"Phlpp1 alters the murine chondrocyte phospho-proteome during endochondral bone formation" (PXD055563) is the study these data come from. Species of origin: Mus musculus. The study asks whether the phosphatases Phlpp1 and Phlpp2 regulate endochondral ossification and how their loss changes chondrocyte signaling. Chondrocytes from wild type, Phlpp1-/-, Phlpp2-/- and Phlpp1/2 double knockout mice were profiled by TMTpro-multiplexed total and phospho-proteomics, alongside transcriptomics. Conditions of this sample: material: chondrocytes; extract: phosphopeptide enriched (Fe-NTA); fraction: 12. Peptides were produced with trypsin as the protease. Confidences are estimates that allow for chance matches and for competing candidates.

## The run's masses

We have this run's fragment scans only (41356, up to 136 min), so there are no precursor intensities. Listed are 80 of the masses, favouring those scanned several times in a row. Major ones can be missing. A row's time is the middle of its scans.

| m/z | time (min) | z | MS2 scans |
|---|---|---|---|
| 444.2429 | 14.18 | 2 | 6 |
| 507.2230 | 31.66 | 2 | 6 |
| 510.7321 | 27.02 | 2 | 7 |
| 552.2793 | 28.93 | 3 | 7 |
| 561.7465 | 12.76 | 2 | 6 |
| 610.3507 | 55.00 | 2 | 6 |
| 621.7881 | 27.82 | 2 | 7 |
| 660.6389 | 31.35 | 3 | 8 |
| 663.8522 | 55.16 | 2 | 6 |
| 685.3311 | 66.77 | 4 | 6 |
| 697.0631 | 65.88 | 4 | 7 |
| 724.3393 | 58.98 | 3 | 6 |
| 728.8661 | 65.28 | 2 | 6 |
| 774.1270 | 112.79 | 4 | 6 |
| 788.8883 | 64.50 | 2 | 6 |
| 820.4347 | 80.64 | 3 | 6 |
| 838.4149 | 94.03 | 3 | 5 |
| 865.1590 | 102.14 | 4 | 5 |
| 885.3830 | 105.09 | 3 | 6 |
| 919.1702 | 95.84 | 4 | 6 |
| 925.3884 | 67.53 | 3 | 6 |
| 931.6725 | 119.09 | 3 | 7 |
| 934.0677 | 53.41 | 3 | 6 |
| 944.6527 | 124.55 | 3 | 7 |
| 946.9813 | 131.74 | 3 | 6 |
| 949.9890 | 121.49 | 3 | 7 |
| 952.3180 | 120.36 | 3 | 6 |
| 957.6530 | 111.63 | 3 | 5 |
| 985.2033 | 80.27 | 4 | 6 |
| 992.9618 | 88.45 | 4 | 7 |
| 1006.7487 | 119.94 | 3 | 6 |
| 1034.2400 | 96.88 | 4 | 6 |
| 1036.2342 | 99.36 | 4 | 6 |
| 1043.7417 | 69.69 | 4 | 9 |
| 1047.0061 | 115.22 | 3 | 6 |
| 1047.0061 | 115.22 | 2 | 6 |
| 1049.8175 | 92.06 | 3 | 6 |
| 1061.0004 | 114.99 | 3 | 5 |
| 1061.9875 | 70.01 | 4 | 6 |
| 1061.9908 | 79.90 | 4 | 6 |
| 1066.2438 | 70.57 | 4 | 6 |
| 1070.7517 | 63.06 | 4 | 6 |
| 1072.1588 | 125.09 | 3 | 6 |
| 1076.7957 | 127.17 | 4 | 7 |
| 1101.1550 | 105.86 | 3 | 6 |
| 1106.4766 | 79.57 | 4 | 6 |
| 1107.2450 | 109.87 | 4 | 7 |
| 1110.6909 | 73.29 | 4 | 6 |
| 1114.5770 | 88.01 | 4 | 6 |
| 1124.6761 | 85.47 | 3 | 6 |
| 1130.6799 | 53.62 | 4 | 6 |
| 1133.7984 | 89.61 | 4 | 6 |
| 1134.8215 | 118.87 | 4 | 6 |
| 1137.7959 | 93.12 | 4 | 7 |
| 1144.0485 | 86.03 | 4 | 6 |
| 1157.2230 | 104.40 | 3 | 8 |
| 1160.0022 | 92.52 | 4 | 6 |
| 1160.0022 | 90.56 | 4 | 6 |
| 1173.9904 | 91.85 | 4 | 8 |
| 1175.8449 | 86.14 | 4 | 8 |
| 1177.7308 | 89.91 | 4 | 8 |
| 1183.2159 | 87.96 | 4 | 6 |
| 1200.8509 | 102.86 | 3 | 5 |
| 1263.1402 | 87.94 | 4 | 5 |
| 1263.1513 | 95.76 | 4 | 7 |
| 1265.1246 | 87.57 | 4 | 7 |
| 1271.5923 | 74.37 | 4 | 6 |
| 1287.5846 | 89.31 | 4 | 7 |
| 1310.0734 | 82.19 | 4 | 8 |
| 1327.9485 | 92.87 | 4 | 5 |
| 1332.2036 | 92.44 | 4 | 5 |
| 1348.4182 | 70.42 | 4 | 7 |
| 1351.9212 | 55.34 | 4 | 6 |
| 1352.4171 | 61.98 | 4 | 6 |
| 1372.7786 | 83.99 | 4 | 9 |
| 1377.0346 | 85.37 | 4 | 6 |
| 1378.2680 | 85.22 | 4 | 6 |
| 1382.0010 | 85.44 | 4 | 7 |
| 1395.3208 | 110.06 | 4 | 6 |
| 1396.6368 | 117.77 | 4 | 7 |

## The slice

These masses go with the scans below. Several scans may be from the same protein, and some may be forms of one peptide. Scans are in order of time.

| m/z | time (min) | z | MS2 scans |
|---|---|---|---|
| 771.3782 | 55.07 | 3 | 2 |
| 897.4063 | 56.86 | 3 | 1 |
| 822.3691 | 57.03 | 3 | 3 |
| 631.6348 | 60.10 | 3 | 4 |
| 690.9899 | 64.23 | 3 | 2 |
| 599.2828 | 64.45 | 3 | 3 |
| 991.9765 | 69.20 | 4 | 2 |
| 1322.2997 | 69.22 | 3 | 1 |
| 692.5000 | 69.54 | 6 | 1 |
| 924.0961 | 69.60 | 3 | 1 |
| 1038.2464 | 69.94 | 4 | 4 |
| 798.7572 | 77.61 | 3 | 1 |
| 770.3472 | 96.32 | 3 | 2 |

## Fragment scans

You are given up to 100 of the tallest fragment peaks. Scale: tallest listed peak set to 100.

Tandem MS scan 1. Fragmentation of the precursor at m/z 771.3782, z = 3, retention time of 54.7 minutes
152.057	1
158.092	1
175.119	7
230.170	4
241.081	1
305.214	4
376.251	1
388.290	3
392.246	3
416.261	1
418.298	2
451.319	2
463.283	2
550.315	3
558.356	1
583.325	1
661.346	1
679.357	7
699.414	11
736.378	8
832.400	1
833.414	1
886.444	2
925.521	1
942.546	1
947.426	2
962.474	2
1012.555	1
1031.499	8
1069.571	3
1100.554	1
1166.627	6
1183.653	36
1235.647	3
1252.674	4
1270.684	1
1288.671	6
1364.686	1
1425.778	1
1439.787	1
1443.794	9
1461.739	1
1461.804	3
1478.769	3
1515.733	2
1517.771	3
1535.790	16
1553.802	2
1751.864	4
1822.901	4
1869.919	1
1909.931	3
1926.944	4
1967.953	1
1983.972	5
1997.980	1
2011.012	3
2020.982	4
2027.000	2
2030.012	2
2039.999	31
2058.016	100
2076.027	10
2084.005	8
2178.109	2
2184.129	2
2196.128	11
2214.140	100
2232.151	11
Likeliest peptide: (+304.21)-SASEGPES(+79.97)PGSSRPSVAGLR (confidence 99%)
From: PDZ and LIM domain protein 5 (Pdlim5, Q8CI51)
Identified fragments:
ion	m/z
y(1)-NH3	158.092
y(1)	175.119
tag ion	305.214
b(1)	392.246
y(4)	416.261
b(2)	463.283
b(3)	550.315
y(12)-H2O^2+	583.325
b(4)-H2O	661.346
b(4)	679.357
y(7)	699.414
b(5)	736.378
y(9)-NH3	925.521
y(9)	942.546
b(7)	962.474
y(10)-NH3	1012.555
b(8)-H3PO4	1031.499
y(11)-NH3	1069.571
y(12)-NH3	1166.627
y(12)	1183.653
y(13)-H3PO4	1252.674
y(15)-H3PO4	1478.769
b(13)-H3PO4	1515.733
y(16)-H3PO4	1535.790
y(18)-H3PO4	1751.864
y(19)-H3PO4	1822.901
b(17)-H3PO4	1869.919
b(18)-H3PO4	1926.944

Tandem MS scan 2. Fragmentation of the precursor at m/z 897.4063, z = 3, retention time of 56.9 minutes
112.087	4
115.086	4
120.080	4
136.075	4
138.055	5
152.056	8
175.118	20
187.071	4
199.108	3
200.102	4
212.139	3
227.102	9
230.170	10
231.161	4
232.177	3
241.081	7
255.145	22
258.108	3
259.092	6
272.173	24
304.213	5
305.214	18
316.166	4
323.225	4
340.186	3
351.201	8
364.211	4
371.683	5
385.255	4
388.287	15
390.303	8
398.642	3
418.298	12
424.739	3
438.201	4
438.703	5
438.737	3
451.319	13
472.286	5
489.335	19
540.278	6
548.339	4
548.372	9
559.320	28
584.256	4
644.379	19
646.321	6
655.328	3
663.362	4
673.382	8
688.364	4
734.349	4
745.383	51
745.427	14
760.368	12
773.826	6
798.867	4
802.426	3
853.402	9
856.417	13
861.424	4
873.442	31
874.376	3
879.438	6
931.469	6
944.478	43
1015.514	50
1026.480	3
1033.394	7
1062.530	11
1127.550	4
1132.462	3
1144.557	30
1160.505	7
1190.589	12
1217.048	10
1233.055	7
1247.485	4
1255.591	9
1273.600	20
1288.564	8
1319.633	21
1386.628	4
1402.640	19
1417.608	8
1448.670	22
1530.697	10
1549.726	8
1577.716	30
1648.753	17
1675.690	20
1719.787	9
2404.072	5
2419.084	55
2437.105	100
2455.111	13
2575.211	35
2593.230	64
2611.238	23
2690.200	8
Likeliest peptide: (+304.21)-RNS(+79.97)TMGEQEEEAAQGESSLPR (confidence 90%) / (+304.21)-RNST(+79.97)MGEQEEEAAQGESSLPR (confidence 5%)
The peaks do not settle the modification site.
From: Pecanex-like protein 3 (Pcnx3, Q8VI59)
Identified fragments, taking the likeliest candidate:
ion	m/z
R-NH3 immonium	112.087
y(1)	175.118
internal GE	187.071
internal AQ	200.102
b(1)^2+	231.161
internal EE-H2O	241.081
y(2)-NH3	255.145
internal EQ	258.108
internal EE	259.092
y(2)	272.173
tag ion	305.214
b(3)^2+	371.683
y(3)	385.255
b(5)-H3PO4^2+	438.737
y(4)	472.286
y(5)	559.320
b(3)-H3PO4	644.379
y(6)	688.364
y(7)	745.383
b(4)-H3PO4	745.427
b(10)^2+	773.826
y(8)-NH3	856.417
y(8)	873.442
y(9)	944.478
y(10)	1015.514
b(7)-H3PO4	1062.530
y(11)	1144.557
b(7)	1160.505
b(8)-H3PO4	1190.589
y(12)-H2O	1255.591
y(12)	1273.600
b(8)	1288.564
b(9)-H3PO4	1319.633
y(13)	1402.640
b(9)	1417.608
b(10)-H3PO4	1448.670
y(14)	1530.697
b(11)-H3PO4	1577.716
b(12)-H3PO4	1648.753
b(11)	1675.690
b(13)-H3PO4	1719.787
prec	2690.200

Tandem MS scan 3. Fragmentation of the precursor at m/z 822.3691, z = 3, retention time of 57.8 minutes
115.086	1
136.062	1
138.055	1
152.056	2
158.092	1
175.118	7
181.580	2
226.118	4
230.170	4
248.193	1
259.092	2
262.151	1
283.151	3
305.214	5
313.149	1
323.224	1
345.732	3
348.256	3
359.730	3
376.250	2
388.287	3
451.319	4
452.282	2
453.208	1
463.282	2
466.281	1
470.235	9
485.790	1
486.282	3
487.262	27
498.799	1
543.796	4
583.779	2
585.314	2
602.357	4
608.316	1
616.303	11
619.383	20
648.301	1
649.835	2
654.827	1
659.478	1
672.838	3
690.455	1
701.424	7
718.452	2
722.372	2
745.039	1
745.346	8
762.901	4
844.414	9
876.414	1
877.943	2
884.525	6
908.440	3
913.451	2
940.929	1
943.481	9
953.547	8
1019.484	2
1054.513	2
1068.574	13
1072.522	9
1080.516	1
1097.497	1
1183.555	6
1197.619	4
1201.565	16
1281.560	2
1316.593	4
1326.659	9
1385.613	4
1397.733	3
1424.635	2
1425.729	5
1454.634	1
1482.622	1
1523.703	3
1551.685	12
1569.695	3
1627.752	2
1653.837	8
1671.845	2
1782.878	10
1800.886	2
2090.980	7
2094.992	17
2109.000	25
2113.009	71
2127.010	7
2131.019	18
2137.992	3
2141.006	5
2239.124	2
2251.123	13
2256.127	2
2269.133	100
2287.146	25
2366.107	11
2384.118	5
Likeliest peptide: (+304.21)-ASRVPS(+79.97)S(+79.97)DEEVVEEPQSR (confidence 99%)
From: 182 kDa tankyrase-1-binding protein (Tnks1bp1, P58871)
Identified fragments:
ion	m/z
y(1)-NH3	158.092
y(1)	175.118
y(2)	262.151
tag ion	305.214
internal PQS	313.149
a(1)	348.256
b(4)^2+	359.730
b(1)	376.250
b(2)	463.282
y(4)-NH3	470.235
y(4)	487.262
b(8)-H3PO4^2+	583.779
b(3)-NH3	602.357
y(5)	616.303
b(3)	619.383
b(9)-H3PO4^2+	648.301
a(4)	690.455
b(4)-NH3	701.424
b(4)	718.452
y(6)	745.346
y(7)	844.414
b(13)-H3PO4^2+	876.414
b(6)-H3PO4	884.525
b(14)-H3PO4^2+	940.929
y(8)	943.481
y(9)-H2O	1054.513
y(9)	1072.522
y(10)-H2O	1183.555
y(10)	1201.565
y(11)	1316.593
y(12)-H3PO4	1385.613
b(10)-H3PO4	1424.635
b(11)-H3PO4	1523.703

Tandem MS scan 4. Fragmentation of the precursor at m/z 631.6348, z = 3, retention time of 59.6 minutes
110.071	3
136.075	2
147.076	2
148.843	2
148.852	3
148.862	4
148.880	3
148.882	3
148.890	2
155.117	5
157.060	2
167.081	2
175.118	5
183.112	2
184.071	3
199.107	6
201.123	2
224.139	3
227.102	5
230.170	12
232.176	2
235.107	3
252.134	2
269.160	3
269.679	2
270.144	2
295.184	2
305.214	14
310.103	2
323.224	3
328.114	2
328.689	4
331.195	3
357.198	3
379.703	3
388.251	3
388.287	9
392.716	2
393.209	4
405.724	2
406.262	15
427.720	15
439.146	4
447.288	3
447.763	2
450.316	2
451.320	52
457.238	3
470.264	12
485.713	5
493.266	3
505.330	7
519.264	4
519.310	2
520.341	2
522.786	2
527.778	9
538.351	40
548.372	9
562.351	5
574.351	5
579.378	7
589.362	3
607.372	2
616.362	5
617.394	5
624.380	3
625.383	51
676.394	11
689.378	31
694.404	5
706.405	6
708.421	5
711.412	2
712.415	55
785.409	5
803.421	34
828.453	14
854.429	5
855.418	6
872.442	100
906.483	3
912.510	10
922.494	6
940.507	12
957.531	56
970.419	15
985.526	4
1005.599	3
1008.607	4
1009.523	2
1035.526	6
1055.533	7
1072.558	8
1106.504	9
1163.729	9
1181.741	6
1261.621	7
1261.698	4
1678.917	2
Likeliest peptide: (+304.21)-TVS(+79.97)DNS(+79.97)LSSSK(+304.21) (confidence 99%)
From: Formin-binding protein 1 (Fnbp1, Q80TY0)
Identified fragments:
ion	m/z
y(2)^2+	269.679
tag ion	305.214
b(1)	406.262
y(6)-H3PO4^2+	447.763
y(1)	451.320
b(2)	505.330
y(2)-H2O	520.341
y(2)	538.351
b(3)-H3PO4	574.351
y(3)-H2O	607.372
y(3)	625.383
b(4)-H3PO4	689.378
y(4)-H2O	694.404
y(4)	712.415
b(5)-H3PO4	803.421
b(6)-H3PO4	970.419

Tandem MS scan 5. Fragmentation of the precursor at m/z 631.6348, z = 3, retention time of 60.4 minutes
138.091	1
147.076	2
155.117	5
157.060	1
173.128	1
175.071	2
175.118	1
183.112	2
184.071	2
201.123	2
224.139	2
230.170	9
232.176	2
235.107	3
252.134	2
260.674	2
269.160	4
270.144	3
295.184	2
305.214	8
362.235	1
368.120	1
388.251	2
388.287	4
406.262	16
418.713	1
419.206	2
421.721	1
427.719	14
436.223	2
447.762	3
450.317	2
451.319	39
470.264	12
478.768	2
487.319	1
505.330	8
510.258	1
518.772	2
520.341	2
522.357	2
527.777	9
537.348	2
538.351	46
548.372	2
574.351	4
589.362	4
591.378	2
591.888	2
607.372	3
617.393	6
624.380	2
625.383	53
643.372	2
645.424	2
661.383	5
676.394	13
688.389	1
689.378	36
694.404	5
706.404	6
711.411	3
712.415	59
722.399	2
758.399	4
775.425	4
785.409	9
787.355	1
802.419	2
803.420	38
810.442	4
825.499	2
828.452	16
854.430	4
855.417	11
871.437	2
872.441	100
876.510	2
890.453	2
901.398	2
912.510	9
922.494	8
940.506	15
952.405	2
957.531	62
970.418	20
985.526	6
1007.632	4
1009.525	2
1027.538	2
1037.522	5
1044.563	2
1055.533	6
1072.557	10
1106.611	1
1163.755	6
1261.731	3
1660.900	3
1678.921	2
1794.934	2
The same precursor as scan 4. Recurring here: that scan's b(1), b(2), y(1), y(2), y(3) and y(4).
Likeliest peptide: (+304.21)-TVS(+79.97)DNS(+79.97)LSSSK(+304.21) (confidence 99%)
From: Formin-binding protein 1 (Fnbp1, Q80TY0)
Identified fragments:
ion	m/z
internal SS-CO	147.076
internal SS-H2O	157.060
internal LS-CO	173.128
internal SS	175.071
internal LS-H2O	183.112
internal LS	201.123
y(2)-H2O^2+	260.674
tag ion	305.214
internal S(+79.97)LS	368.120
b(1)	406.262
y(6)-H3PO4^2+	447.762
y(1)	451.319
b(2)-H2O	487.319
b(2)	505.330
y(2)-H2O	520.341
y(2)	538.351
b(3)-H3PO4	574.351
y(3)-H2O	607.372
y(3)	625.383
b(4)-H3PO4	689.378
y(4)-H2O	694.404
y(4)	712.415
b(4)	787.355
b(5)-H3PO4	803.420
y(5)	825.499
b(5)	901.398
b(6)-H3PO4	970.418

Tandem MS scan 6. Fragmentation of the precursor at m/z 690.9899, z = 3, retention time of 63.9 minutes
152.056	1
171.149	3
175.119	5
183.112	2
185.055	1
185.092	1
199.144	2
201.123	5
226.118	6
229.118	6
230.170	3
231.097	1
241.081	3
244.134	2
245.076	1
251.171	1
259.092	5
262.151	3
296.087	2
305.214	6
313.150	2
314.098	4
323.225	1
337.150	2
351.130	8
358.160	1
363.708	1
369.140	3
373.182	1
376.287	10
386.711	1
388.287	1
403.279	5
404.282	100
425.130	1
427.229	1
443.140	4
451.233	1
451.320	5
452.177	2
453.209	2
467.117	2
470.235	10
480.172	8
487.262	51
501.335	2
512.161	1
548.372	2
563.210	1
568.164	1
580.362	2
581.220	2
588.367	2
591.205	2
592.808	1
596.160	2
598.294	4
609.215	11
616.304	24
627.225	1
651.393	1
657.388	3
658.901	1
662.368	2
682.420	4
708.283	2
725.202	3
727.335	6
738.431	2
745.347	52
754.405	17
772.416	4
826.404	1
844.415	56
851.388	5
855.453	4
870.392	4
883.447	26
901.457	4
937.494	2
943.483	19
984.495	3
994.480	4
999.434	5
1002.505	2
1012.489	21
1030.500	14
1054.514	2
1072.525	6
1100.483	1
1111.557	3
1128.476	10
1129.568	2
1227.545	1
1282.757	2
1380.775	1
Relative to scan 3, this peptide measures about 394.14 Da lighter. The peaks in common include scan 3's y(1), y(2), y(4), y(5), y(6), y(7), y(8) and y(9).
Likeliest peptide: (+304.21)-VPSS(+79.97)DEEVVEEPQSR (confidence 95%)
From: 182 kDa tankyrase-1-binding protein (Tnks1bp1, P58871)
Identified fragments:
ion	m/z
internal VV-CO	171.149
y(1)	175.119
internal PS	185.092
internal VV	199.144
internal EV-CO	201.123
internal PQ	226.118
internal EV	229.118
internal EE-CO	231.097
internal EE-H2O	241.081
y(4)^2+	244.134
internal DE	245.076
internal EE	259.092
y(2)	262.151
tag ion	305.214
internal PQS	313.150
internal EEV	358.160
a(1)	376.287
b(1)	404.282
internal PSS(+79.97)D	467.117
y(4)-NH3	470.235
y(4)	487.262
b(2)	501.335
b(3)	588.367
internal PSS(+79.97)DE	596.160
y(5)-H2O	598.294
y(5)	616.304
b(4)-H3PO4	657.388
internal PSS(+79.97)DEE	725.202
y(6)-H2O	727.335
y(6)	745.347
b(5)-H3PO4	772.416
y(7)-H2O	826.404
y(7)	844.415
b(5)	870.392
b(6)-H3PO4	901.457
y(8)	943.483
b(6)	999.434
b(7)-H3PO4	1030.500
y(9)-H2O	1054.514
y(9)	1072.525
a(7)	1100.483
b(7)	1128.476
b(8)-H3PO4	1129.568
b(8)	1227.545

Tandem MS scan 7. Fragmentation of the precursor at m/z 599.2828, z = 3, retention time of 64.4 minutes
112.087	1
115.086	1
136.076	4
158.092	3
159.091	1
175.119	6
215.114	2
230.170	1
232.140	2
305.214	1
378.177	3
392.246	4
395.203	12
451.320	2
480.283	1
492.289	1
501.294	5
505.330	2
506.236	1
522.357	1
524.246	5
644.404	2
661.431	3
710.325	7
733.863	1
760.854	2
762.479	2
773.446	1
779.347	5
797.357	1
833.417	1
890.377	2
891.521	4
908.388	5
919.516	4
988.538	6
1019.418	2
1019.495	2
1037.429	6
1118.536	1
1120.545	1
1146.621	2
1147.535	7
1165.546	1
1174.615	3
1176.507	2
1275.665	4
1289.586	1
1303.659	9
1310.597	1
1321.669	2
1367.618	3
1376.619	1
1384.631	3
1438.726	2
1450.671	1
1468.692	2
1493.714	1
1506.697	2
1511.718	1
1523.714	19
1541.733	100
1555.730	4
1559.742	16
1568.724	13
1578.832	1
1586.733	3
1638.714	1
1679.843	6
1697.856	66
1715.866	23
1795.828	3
Likeliest peptide: (+304.21)-SLREES(+79.97)WEYGR (confidence 99%)
From: Putative RNA-binding protein Luc7-like 1 (Luc7l, Q9CYI4)
Identified fragments:
ion	m/z
R-NH3 immonium	112.087
Y immonium	136.076
y(1)-NH3	158.092
W immonium	159.091
y(1)	175.119
y(2)-NH3	215.114
y(2)	232.140
tag ion	305.214
y(3)-NH3	378.177
b(1)	392.246
y(3)	395.203
b(2)	505.330
y(4)-H2O	506.236
y(4)	524.246
b(3)-NH3	644.404
b(3)	661.431
y(5)	710.325
b(9)-H3PO4^2+	733.863
b(4)-NH3	773.446
y(6)-H3PO4	779.347
a(5)	891.521
y(7)-H3PO4	908.388
b(5)	919.516
b(6)-H3PO4	988.538
y(8)-H3PO4	1037.429
b(7)-H3PO4	1174.615
b(8)-H3PO4	1303.659
prec	1795.828

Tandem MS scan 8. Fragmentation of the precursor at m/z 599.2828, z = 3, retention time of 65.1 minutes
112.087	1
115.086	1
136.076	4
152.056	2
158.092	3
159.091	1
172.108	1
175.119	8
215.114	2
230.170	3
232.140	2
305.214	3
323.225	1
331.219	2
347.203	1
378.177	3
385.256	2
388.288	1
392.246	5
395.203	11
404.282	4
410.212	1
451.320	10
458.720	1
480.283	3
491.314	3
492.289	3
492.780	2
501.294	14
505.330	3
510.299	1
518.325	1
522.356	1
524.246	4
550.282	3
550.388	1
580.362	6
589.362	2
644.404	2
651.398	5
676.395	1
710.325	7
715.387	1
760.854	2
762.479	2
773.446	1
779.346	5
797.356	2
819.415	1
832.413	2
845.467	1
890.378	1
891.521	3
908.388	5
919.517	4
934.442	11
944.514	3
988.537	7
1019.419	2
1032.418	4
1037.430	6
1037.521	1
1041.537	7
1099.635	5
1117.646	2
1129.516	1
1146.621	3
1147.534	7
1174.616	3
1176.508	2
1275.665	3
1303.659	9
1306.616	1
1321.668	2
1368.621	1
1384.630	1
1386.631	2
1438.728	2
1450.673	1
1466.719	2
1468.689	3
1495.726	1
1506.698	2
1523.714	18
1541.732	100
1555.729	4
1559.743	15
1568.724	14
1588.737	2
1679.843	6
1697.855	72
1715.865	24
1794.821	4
Same precursor as scan 7. Recurring here: scan 7's b(1), b(2), b(5), y(1), y(2), y(3), y(4) and y(5).
Likeliest peptide: (+304.21)-SLREES(+79.97)WEYGR (confidence 99%)
From: Putative RNA-binding protein Luc7-like 1 (Luc7l, Q9CYI4)
Identified fragments:
ion	m/z
R-NH3 immonium	112.087
Y immonium	136.076
y(1)-NH3	158.092
W immonium	159.091
y(1)	175.119
y(2)-NH3	215.114
y(2)	232.140
tag ion	305.214
b(3)^2+	331.219
y(3)-NH3	378.177
b(1)	392.246
y(3)	395.203
b(2)	505.330
y(4)	524.246
b(3)-NH3	644.404
y(5)	710.325
b(4)-NH3	773.446
y(6)-H3PO4	779.346
a(5)	891.521
y(7)-H3PO4	908.388
b(5)	919.517
b(6)-H3PO4	988.537
y(8)-H3PO4	1037.430
b(7)-H3PO4	1174.616
b(8)-H3PO4	1303.659
y(10)-H3PO4	1306.616
b(9)-H3PO4	1466.719

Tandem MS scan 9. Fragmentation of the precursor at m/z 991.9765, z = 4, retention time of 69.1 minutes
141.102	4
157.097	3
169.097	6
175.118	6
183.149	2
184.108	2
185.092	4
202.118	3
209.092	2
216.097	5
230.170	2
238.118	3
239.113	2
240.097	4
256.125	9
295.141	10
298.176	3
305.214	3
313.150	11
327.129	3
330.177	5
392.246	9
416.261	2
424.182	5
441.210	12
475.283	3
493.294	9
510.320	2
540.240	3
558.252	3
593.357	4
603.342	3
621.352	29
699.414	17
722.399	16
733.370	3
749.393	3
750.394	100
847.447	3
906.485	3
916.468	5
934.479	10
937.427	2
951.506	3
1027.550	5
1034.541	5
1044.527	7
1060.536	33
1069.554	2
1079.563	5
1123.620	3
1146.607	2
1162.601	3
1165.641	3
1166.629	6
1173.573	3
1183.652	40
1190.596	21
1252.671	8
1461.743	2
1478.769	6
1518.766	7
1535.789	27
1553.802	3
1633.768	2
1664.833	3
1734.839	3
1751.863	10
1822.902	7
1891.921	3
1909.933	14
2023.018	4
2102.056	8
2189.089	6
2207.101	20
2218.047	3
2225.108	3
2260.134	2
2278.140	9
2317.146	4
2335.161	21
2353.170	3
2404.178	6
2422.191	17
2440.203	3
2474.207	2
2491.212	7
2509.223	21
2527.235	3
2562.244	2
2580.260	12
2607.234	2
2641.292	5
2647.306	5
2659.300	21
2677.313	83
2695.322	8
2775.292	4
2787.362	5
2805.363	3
Relative to scan 1, the neutral mass is about 1652.76 Da heavier. The peaks in common include that scan's b(1), y(1), y(4), y(7) and y(12).
Likeliest peptide: (+304.21)-STQEPSQQPASSGASPLSASEGPES(+79.97)PGSSRPSVAGLR (confidence 99%)
From: PDZ and LIM domain protein 5 (Pdlim5, Q8CI51)
Identified fragments:
ion	m/z
internal PA-CO	141.102
internal PS-CO	157.097
internal PA	169.097
y(1)	175.118
internal PS	185.092
internal SQ	216.097
internal PSQ-H2O	295.141
internal SPL	298.176
tag ion	305.214
internal PSQ	313.150
b(1)	392.246
y(4)	416.261
internal PSQQ	441.210
b(2)-H2O	475.283
b(2)	493.294
a(3)	593.357
b(3)-H2O	603.342
b(3)	621.352
y(7)	699.414
a(4)	722.399
b(4)-NH3	733.370
b(4)	750.394
b(5)	847.447
a(6)	906.485
b(6)-H2O	916.468
b(6)	934.479
b(7)-H2O	1044.527
y(22)-H3PO4^2+	1060.536
a(8)	1162.601
y(12)-H2O	1165.641
y(12)-NH3	1166.629
b(8)-NH3	1173.573
y(12)	1183.652
b(8)	1190.596
y(13)-H3PO4	1252.671
y(15)-H3PO4	1478.769
y(16)-H3PO4	1535.789
y(16)	1633.768
y(17)-H3PO4	1664.833
y(18)-H3PO4	1751.863
y(19)-H3PO4	1822.902
y(20)-H3PO4	1909.933
y(21)-H3PO4	2023.018
y(23)-H3PO4	2207.101
y(22)	2218.047
y(24)-H3PO4	2278.140
y(25)-H3PO4	2335.161
y(26)-H3PO4	2422.191
y(27)-H3PO4	2509.223
y(28)-H3PO4	2580.260
y(29)-H3PO4	2677.313
y(29)	2775.292
y(30)-H3PO4	2805.363

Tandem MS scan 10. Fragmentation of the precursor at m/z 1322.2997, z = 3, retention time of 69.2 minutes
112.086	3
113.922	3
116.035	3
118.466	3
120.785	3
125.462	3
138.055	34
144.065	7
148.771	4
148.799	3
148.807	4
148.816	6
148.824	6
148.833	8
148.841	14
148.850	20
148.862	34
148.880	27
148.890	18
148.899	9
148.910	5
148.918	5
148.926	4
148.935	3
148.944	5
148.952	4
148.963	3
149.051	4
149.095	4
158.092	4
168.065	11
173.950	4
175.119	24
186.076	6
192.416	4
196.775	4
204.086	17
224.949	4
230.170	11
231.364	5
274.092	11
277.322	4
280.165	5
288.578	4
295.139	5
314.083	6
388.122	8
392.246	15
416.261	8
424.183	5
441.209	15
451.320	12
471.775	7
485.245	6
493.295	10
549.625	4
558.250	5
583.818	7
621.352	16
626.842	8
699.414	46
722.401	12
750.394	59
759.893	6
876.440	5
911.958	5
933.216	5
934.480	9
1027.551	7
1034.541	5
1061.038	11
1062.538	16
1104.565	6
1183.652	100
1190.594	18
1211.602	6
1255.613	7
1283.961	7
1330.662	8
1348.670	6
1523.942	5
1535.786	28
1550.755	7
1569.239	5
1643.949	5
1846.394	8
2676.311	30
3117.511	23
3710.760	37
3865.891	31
The same neutral mass as scan 9, in a different charge state and at about the same time. Shared peaks include scan 9's b(3), b(4), b(6), b(8), y(1), y(4), y(7) and y(12).
Likeliest peptide: (+304.21)-STQEPSQQPASSGASPLSASEGPES(+79.97)PGSSRPSVAGLR (confidence 90%)
From: PDZ and LIM domain protein 5 (Pdlim5, Q8CI51)
Identified fragments:
ion	m/z
R-NH3 immonium	112.086
y(1)-NH3	158.092
y(1)	175.119
b(1)	392.246
y(4)	416.261
internal PSQQ	441.209
y(9)^2+	471.775
internal PGSSR	485.245
b(2)	493.295
y(12)-NH3^2+	583.818
b(3)	621.352
y(13)-H3PO4^2+	626.842
y(7)	699.414
a(4)	722.401
b(4)	750.394
y(18)-H3PO4^2+	876.440
y(19)-H3PO4^2+	911.958
b(6)	934.480
a(7)	1034.541
b(7)	1062.538
y(12)	1183.652
b(8)	1190.594
y(26)-H3PO4^2+	1211.602
y(16)-H3PO4	1535.786
y(33)-H3PO4	3117.511

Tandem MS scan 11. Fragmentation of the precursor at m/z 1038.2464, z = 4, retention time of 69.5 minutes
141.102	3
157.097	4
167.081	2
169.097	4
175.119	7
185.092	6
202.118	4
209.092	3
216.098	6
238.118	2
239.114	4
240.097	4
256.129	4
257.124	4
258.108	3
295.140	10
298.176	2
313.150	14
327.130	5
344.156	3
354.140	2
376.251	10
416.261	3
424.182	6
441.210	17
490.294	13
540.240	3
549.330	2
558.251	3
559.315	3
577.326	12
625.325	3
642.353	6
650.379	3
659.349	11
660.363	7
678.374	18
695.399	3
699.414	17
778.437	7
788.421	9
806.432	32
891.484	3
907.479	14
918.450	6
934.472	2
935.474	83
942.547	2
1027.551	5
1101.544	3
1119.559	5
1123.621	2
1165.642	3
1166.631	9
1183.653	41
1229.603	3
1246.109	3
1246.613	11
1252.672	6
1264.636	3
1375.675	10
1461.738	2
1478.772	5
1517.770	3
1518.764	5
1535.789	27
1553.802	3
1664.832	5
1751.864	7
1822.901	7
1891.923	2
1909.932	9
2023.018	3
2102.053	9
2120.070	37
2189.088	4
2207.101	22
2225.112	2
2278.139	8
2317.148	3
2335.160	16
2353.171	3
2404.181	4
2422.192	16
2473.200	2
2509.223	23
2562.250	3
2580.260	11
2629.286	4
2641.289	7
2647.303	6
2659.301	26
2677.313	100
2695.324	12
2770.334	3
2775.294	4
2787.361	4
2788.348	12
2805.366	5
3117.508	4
Relative to scan 10, the neutral mass is about 185.08 Da heavier. The peaks in common include that scan's y(1), y(4), y(7) and y(12). Moved by the same mass: that scan's b(1) to 577.326 (b(3) here), b(2) to 678.374 (b(4) here), b(3) to 806.432 (b(5) here), b(4) to 935.474 (b(6) here), b(6) to 1119.559 (b(8) here).
Likeliest peptide: (+304.21)-ANSTQEPSQQPASSGASPLSASEGPES(+79.97)PGSSRPSVAGLR (confidence 98%)
From: PDZ and LIM domain protein 5 (Pdlim5, Q8CI51)
Identified fragments:
ion	m/z
internal PA-CO	141.102
internal PS-CO	157.097
internal PS-H2O	167.081
internal PA	169.097
y(1)	175.119
internal PS	185.092
internal SQ	216.098
internal PAS-H2O	238.118
internal QE-H2O	240.097
internal PAS	256.129
internal QQ	257.124
internal QE	258.108
internal PSQ-H2O	295.140
internal SPL	298.176
internal PSQ	313.150
internal SQQ	344.156
b(1)	376.251
y(4)	416.261
internal PSQQ	441.210
b(2)	490.294
a(3)	549.330
b(3)-H2O	559.315
b(3)	577.326
a(4)	650.379
b(4)-H2O	660.363
b(4)	678.374
y(7)	699.414
a(5)	778.437
b(5)-H2O	788.421
b(5)	806.432
a(6)	907.479
b(6)-NH3	918.450
b(6)	935.474
y(9)	942.547
b(8)-H2O	1101.544
b(8)	1119.559
y(12)-H2O	1165.642
y(12)-NH3	1166.631
y(12)	1183.653
b(9)-H2O	1229.603
y(13)-H3PO4	1252.672
b(10)	1375.675
y(15)-H3PO4	1478.772
y(16)-H3PO4	1535.789
y(17)-H3PO4	1664.832
y(18)-H3PO4	1751.864
y(19)-H3PO4	1822.901
y(20)-H3PO4	1909.932
y(21)-H3PO4	2023.018
y(22)-H3PO4	2120.070
y(23)-H3PO4	2207.101
y(24)-H3PO4	2278.139
y(25)-H3PO4	2335.160
y(26)-H3PO4	2422.192
y(27)-H3PO4	2509.223
y(28)-H3PO4	2580.260
y(29)-H3PO4	2677.313
y(29)	2775.294
y(30)-H3PO4	2805.366
y(33)-H3PO4	3117.508

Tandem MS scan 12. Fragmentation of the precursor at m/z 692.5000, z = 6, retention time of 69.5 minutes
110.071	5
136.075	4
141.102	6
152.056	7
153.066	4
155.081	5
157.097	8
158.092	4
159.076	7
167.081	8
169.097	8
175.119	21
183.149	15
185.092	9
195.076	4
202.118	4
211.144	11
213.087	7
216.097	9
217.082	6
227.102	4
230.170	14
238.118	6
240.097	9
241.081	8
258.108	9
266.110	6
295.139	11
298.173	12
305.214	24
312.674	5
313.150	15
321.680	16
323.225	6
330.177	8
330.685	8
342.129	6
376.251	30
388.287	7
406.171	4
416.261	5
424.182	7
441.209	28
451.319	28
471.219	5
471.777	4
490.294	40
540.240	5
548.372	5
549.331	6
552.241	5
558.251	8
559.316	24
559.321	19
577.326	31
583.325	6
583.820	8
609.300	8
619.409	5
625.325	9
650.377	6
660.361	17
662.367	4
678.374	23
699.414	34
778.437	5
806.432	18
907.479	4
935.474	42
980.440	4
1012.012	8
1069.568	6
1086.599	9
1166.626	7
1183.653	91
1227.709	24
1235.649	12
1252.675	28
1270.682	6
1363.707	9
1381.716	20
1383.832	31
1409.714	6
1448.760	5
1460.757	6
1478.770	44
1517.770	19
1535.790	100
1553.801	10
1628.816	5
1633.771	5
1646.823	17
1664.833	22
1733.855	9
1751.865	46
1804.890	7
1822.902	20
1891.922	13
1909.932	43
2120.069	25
Same neutral mass as scan 11, in a different charge state and at about the same time. Recurring here: that scan's b(3), b(4), b(5), b(6), y(1), y(4), y(7) and y(12).
Likeliest peptide: (+304.21)-ANSTQEPSQQPASSGASPLSASEGPES(+79.97)PGSSRPSVAGLR (confidence 95%)
From: PDZ and LIM domain protein 5 (Pdlim5, Q8CI51)
Identified fragments:
ion	m/z
internal PA-CO	141.102
internal GP	155.081
internal PS-CO	157.097
y(1)-NH3	158.092
internal AS	159.076
internal PS-H2O	167.081
internal PA	169.097
y(1)	175.119
internal PL-CO	183.149
internal PS	185.092
internal PL	211.144
internal SQ	216.097
internal SE	217.082
internal EP	227.102
internal QE-H2O	240.097
internal QE	258.108
internal PSQ-H2O	295.139
internal SPL	298.173
tag ion	305.214
internal PSQ	313.150
b(1)	376.251
y(4)	416.261
internal PSQQ	441.209
internal PASSGA	471.219
y(9)^2+	471.777
b(2)	490.294
a(3)	549.331
b(3)-H2O	559.316
b(3)	577.326
y(12)-H2O^2+	583.325
y(12)-NH3^2+	583.820
internal PSQQPA	609.300
a(4)	650.377
b(4)-H2O	660.361
b(4)	678.374
y(7)	699.414
a(5)	778.437
b(5)	806.432
a(6)	907.479
b(6)	935.474
y(21)-H3PO4^2+	1012.012
y(11)-NH3	1069.568
y(11)	1086.599
y(12)-NH3	1166.626
y(12)	1183.653
y(13)-H3PO4	1252.675
y(14)-H3PO4	1381.716
y(15)-H3PO4	1478.770
y(16)-H3PO4	1535.790
y(16)	1633.771
y(17)-H3PO4	1664.833
y(18)-H3PO4	1751.865
y(19)-H3PO4	1822.902
y(20)-H3PO4	1909.932
y(22)-H3PO4	2120.069

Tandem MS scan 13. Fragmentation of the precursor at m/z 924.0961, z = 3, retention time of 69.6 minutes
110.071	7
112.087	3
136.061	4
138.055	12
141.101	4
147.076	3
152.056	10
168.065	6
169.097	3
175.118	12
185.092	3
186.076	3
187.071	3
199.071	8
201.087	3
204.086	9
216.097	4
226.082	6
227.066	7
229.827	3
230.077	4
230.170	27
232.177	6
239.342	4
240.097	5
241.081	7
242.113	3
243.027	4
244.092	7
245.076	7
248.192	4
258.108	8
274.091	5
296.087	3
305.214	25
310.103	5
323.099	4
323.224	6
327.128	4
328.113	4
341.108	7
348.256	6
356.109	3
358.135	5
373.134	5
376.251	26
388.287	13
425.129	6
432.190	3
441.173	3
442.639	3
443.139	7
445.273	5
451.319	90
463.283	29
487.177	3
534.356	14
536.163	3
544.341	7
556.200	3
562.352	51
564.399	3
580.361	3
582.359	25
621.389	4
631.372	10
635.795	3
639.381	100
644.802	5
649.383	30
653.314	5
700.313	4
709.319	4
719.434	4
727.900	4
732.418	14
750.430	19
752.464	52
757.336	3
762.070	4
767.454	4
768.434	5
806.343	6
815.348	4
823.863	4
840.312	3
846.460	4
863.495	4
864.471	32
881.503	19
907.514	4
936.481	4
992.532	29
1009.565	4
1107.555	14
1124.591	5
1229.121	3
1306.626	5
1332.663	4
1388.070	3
Likeliest peptide: (+304.21)-ASVSTNQDT(+79.97)DENDQELGMK(+304.21) (confidence 99%)
From: 182 kDa tankyrase-1-binding protein (Tnks1bp1, P58871)
Identified fragments:
ion	m/z
internal TN	216.097
internal DE-H2O	227.066
internal ND	230.077
internal QE-H2O	240.097
internal QD	244.092
internal DE	245.076
internal QE	258.108
tag ion	305.214
a(1)	348.256
internal NQD	358.135
internal DQE	373.134
b(1)	376.251
b(2)-H2O	445.273
y(1)	451.319
b(2)	463.283
internal ENDQ	487.177
a(3)	534.356
b(3)-H2O	544.341
b(3)	562.352
y(2)	582.359
a(4)	621.389
b(4)-H2O	631.372
y(3)	639.381
b(4)	649.383
b(5)-H2O	732.418
b(5)	750.430
y(4)	752.464
b(6)-H2O	846.460
y(5)-H2O	863.495
b(6)	864.471
y(5)	881.503
b(7)	992.532
y(6)	1009.565
b(8)	1107.555
y(7)	1124.591

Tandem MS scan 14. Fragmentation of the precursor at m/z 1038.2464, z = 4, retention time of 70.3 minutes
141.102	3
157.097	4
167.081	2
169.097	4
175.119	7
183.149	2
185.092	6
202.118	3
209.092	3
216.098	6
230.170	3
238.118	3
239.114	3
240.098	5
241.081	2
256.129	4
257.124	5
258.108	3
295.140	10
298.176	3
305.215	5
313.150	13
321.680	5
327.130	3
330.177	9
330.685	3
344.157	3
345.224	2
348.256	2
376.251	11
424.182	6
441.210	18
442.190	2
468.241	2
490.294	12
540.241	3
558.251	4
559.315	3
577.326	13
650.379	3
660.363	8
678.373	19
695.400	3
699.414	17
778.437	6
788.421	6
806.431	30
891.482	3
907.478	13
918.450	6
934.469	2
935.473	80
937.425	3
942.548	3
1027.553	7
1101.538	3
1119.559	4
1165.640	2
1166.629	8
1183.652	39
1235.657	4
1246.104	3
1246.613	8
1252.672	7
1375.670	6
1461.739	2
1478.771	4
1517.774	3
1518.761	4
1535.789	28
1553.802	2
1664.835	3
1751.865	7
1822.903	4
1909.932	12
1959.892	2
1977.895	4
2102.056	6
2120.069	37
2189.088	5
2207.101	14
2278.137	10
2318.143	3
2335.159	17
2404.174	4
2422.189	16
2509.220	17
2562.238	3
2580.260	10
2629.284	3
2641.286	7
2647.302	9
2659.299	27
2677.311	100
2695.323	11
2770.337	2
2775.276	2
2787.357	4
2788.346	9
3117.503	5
The same precursor as scan 11. Shared peaks include that scan's b(6), b(8), b(10), y(1), y(7), y(9), y(12) and y(29).
Likeliest peptide: (+304.21)-ANSTQEPSQQPASSGASPLSASEGPES(+79.97)PGSSRPSVAGLR (confidence 98%)
From: PDZ and LIM domain protein 5 (Pdlim5, Q8CI51)
Identified fragments:
ion	m/z
internal PA-CO	141.102
internal PS-CO	157.097
internal PS-H2O	167.081
internal PA	169.097
y(1)	175.119
internal PS	185.092
internal SQ	216.098
internal PAS-H2O	238.118
internal QE-H2O	240.098
internal PAS	256.129
internal QQ	257.124
internal QE	258.108
internal PSQ-H2O	295.140
internal SPL	298.176
tag ion	305.215
internal PSQ	313.150
internal SQQ	344.157
y(3)	345.224
a(1)	348.256
b(1)	376.251
internal PSQQ	441.210
internal QEPS	442.190
b(2)	490.294
b(3)-H2O	559.315
b(3)	577.326
a(4)	650.379
b(4)-H2O	660.363
b(4)	678.373
y(7)	699.414
a(5)	778.437
b(5)-H2O	788.421
b(5)	806.431
a(6)	907.478
b(6)-NH3	918.450
b(6)	935.473
y(9)	942.548
b(8)-H2O	1101.538
b(8)	1119.559
y(12)-H2O	1165.640
y(12)-NH3	1166.629
y(12)	1183.652
y(13)-H3PO4	1252.672
b(10)	1375.670
y(15)-H3PO4	1478.771
y(16)-H3PO4	1535.789
y(17)-H3PO4	1664.835
y(18)-H3PO4	1751.865
y(19)-H3PO4	1822.903
y(20)-H3PO4	1909.932
y(22)-H3PO4	2120.069
y(23)-H3PO4	2207.101
y(24)-H3PO4	2278.137
y(25)-H3PO4	2335.159
y(26)-H3PO4	2422.189
y(27)-H3PO4	2509.220
y(28)-H3PO4	2580.260
y(29)-H3PO4	2677.311
y(29)	2775.276
y(33)-H3PO4	3117.503

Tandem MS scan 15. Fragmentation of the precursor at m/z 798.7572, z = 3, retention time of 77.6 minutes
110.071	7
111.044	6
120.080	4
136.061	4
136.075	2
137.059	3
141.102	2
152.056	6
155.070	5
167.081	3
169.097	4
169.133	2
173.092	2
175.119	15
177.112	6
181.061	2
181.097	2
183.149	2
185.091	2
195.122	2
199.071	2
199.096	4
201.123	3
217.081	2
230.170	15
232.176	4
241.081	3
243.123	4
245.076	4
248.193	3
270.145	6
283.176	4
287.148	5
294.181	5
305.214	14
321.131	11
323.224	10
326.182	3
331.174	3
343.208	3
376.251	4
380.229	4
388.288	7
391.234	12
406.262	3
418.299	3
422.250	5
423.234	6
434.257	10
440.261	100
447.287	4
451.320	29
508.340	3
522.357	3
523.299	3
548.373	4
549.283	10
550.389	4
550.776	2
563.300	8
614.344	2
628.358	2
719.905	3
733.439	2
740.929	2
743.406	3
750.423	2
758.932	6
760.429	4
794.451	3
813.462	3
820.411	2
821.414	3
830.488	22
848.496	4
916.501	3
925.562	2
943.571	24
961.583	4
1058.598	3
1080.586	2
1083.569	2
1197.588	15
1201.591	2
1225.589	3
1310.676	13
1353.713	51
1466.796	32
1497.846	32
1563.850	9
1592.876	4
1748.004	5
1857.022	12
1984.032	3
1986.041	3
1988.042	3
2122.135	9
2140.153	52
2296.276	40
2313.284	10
Likeliest peptide: (+304.21)-EDAGK(+304.21)EDLPPLT(+79.97)PPAR (confidence 99%)
From: 182 kDa tankyrase-1-binding protein (Tnks1bp1, P58871)
Identified fragments:
ion	m/z
y(1)	175.119
tag ion	305.214
y(3)-NH3	326.182
y(3)	343.208
a(1)	406.262
y(4)-H2O	422.250
y(4)-NH3	423.234
b(1)	434.257
y(4)	440.261
y(5)-H3PO4	523.299
b(2)	549.283
y(7)-H3PO4	733.439
y(8)-H3PO4	830.488
y(9)-H3PO4	943.571
y(10)-H3PO4	1058.598
b(7)	1353.713
b(8)	1466.796
b(9)	1563.850
y(14)-H3PO4	1748.004
b(12)-H3PO4	1857.022

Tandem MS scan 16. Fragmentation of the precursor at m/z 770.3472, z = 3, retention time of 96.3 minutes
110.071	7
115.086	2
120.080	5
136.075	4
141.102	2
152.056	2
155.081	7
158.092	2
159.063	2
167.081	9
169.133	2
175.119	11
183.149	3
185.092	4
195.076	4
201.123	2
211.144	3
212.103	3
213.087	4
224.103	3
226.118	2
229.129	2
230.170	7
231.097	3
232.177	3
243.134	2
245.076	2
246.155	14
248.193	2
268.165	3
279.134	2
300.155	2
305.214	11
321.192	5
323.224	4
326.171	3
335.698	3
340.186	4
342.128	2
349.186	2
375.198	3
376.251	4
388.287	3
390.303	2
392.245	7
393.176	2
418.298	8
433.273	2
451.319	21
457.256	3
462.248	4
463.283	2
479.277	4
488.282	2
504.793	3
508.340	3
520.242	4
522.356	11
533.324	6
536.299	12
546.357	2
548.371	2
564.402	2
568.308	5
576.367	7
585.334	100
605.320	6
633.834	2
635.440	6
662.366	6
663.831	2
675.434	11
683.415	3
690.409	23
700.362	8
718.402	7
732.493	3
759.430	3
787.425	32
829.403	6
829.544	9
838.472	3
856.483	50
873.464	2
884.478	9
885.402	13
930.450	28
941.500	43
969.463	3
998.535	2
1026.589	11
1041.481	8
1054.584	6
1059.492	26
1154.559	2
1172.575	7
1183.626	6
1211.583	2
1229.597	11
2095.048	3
Likeliest peptide: (+304.21)-SSGS(+79.97)LS(+79.97)PGLETEDPLEAR (confidence 99%)
From: 182 kDa tankyrase-1-binding protein (Tnks1bp1, P58871)
Identified fragments:
ion	m/z
y(1)-NH3	158.092
y(1)	175.119
y(2)-NH3	229.129
y(2)	246.155
internal PGL	268.165
internal GLE	300.155
tag ion	305.214
internal DPL	326.171
internal PLE	340.186
internal EDP	342.128
y(3)	375.198
b(1)	392.245
b(2)	479.277
y(4)	488.282
b(3)	536.299
y(5)-NH3	568.308
y(5)	585.334
b(4)-H3PO4	605.320
y(12)^2+	663.831
y(6)	700.362
b(5)-H3PO4	718.402
y(7)	829.403
b(6)-H3PO4	885.402
y(8)	930.450
y(9)-H2O	1041.481
y(9)	1059.492
y(10)-H2O	1154.559
y(10)	1172.575
y(11)-H2O	1211.583
y(11)	1229.597

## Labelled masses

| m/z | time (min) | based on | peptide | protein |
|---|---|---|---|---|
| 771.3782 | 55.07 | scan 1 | (+304.21)-SASEGPES(+79.97)PGSSRPSVAGLR | Pdlim5 |
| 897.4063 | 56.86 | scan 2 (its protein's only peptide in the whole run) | (+304.21)-RNS(+79.97)TMGEQEEEAAQGESSLPR (site uncertain) | Pcnx3 (rests on one peptide) |
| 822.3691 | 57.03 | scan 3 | (+304.21)-ASRVPS(+79.97)S(+79.97)DEEVVEEPQSR | Tnks1bp1 |
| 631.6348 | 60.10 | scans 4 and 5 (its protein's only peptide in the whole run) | (+304.21)-TVS(+79.97)DNS(+79.97)LSSSK(+304.21) | Fnbp1 (rests on one peptide) |
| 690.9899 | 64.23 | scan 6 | (+304.21)-VPSS(+79.97)DEEVVEEPQSR | Tnks1bp1 |
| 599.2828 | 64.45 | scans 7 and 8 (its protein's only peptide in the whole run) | (+304.21)-SLREES(+79.97)WEYGR | Luc7l (rests on one peptide) |
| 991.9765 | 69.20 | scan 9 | (+304.21)-STQEPSQQPASSGASPLSASEGPES(+79.97)PGSSRPSVAGLR | Pdlim5 |
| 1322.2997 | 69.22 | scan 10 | (+304.21)-STQEPSQQPASSGASPLSASEGPES(+79.97)PGSSRPSVAGLR | Pdlim5 |
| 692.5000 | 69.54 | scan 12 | (+304.21)-ANSTQEPSQQPASSGASPLSASEGPES(+79.97)PGSSRPSVAGLR | Pdlim5 |
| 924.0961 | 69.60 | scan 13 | (+304.21)-ASVSTNQDT(+79.97)DENDQELGMK(+304.21) | Tnks1bp1 |
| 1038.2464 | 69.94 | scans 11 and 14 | (+304.21)-ANSTQEPSQQPASSGASPLSASEGPES(+79.97)PGSSRPSVAGLR | Pdlim5 |
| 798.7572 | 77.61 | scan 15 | (+304.21)-EDAGK(+304.21)EDLPPLT(+79.97)PPAR | Tnks1bp1 |
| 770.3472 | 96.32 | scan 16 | (+304.21)-SSGS(+79.97)LS(+79.97)PGLETEDPLEAR | Tnks1bp1 |

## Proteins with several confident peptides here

- Scans 1, 9, 10, 11, 12 and 14: 3 peptides of PDZ and LIM domain protein 5 (Pdlim5, Q8CI51). These scans cover residues 306-344 of its 591 residues.
- Scans 3, 6, 13, 15 and 16: 5 peptides of 182 kDa tankyrase-1-binding protein (Tnks1bp1, P58871). These scans cover residues 120-135, 886-904, 1370-1387 and 1606-1623 of its 1720 residues.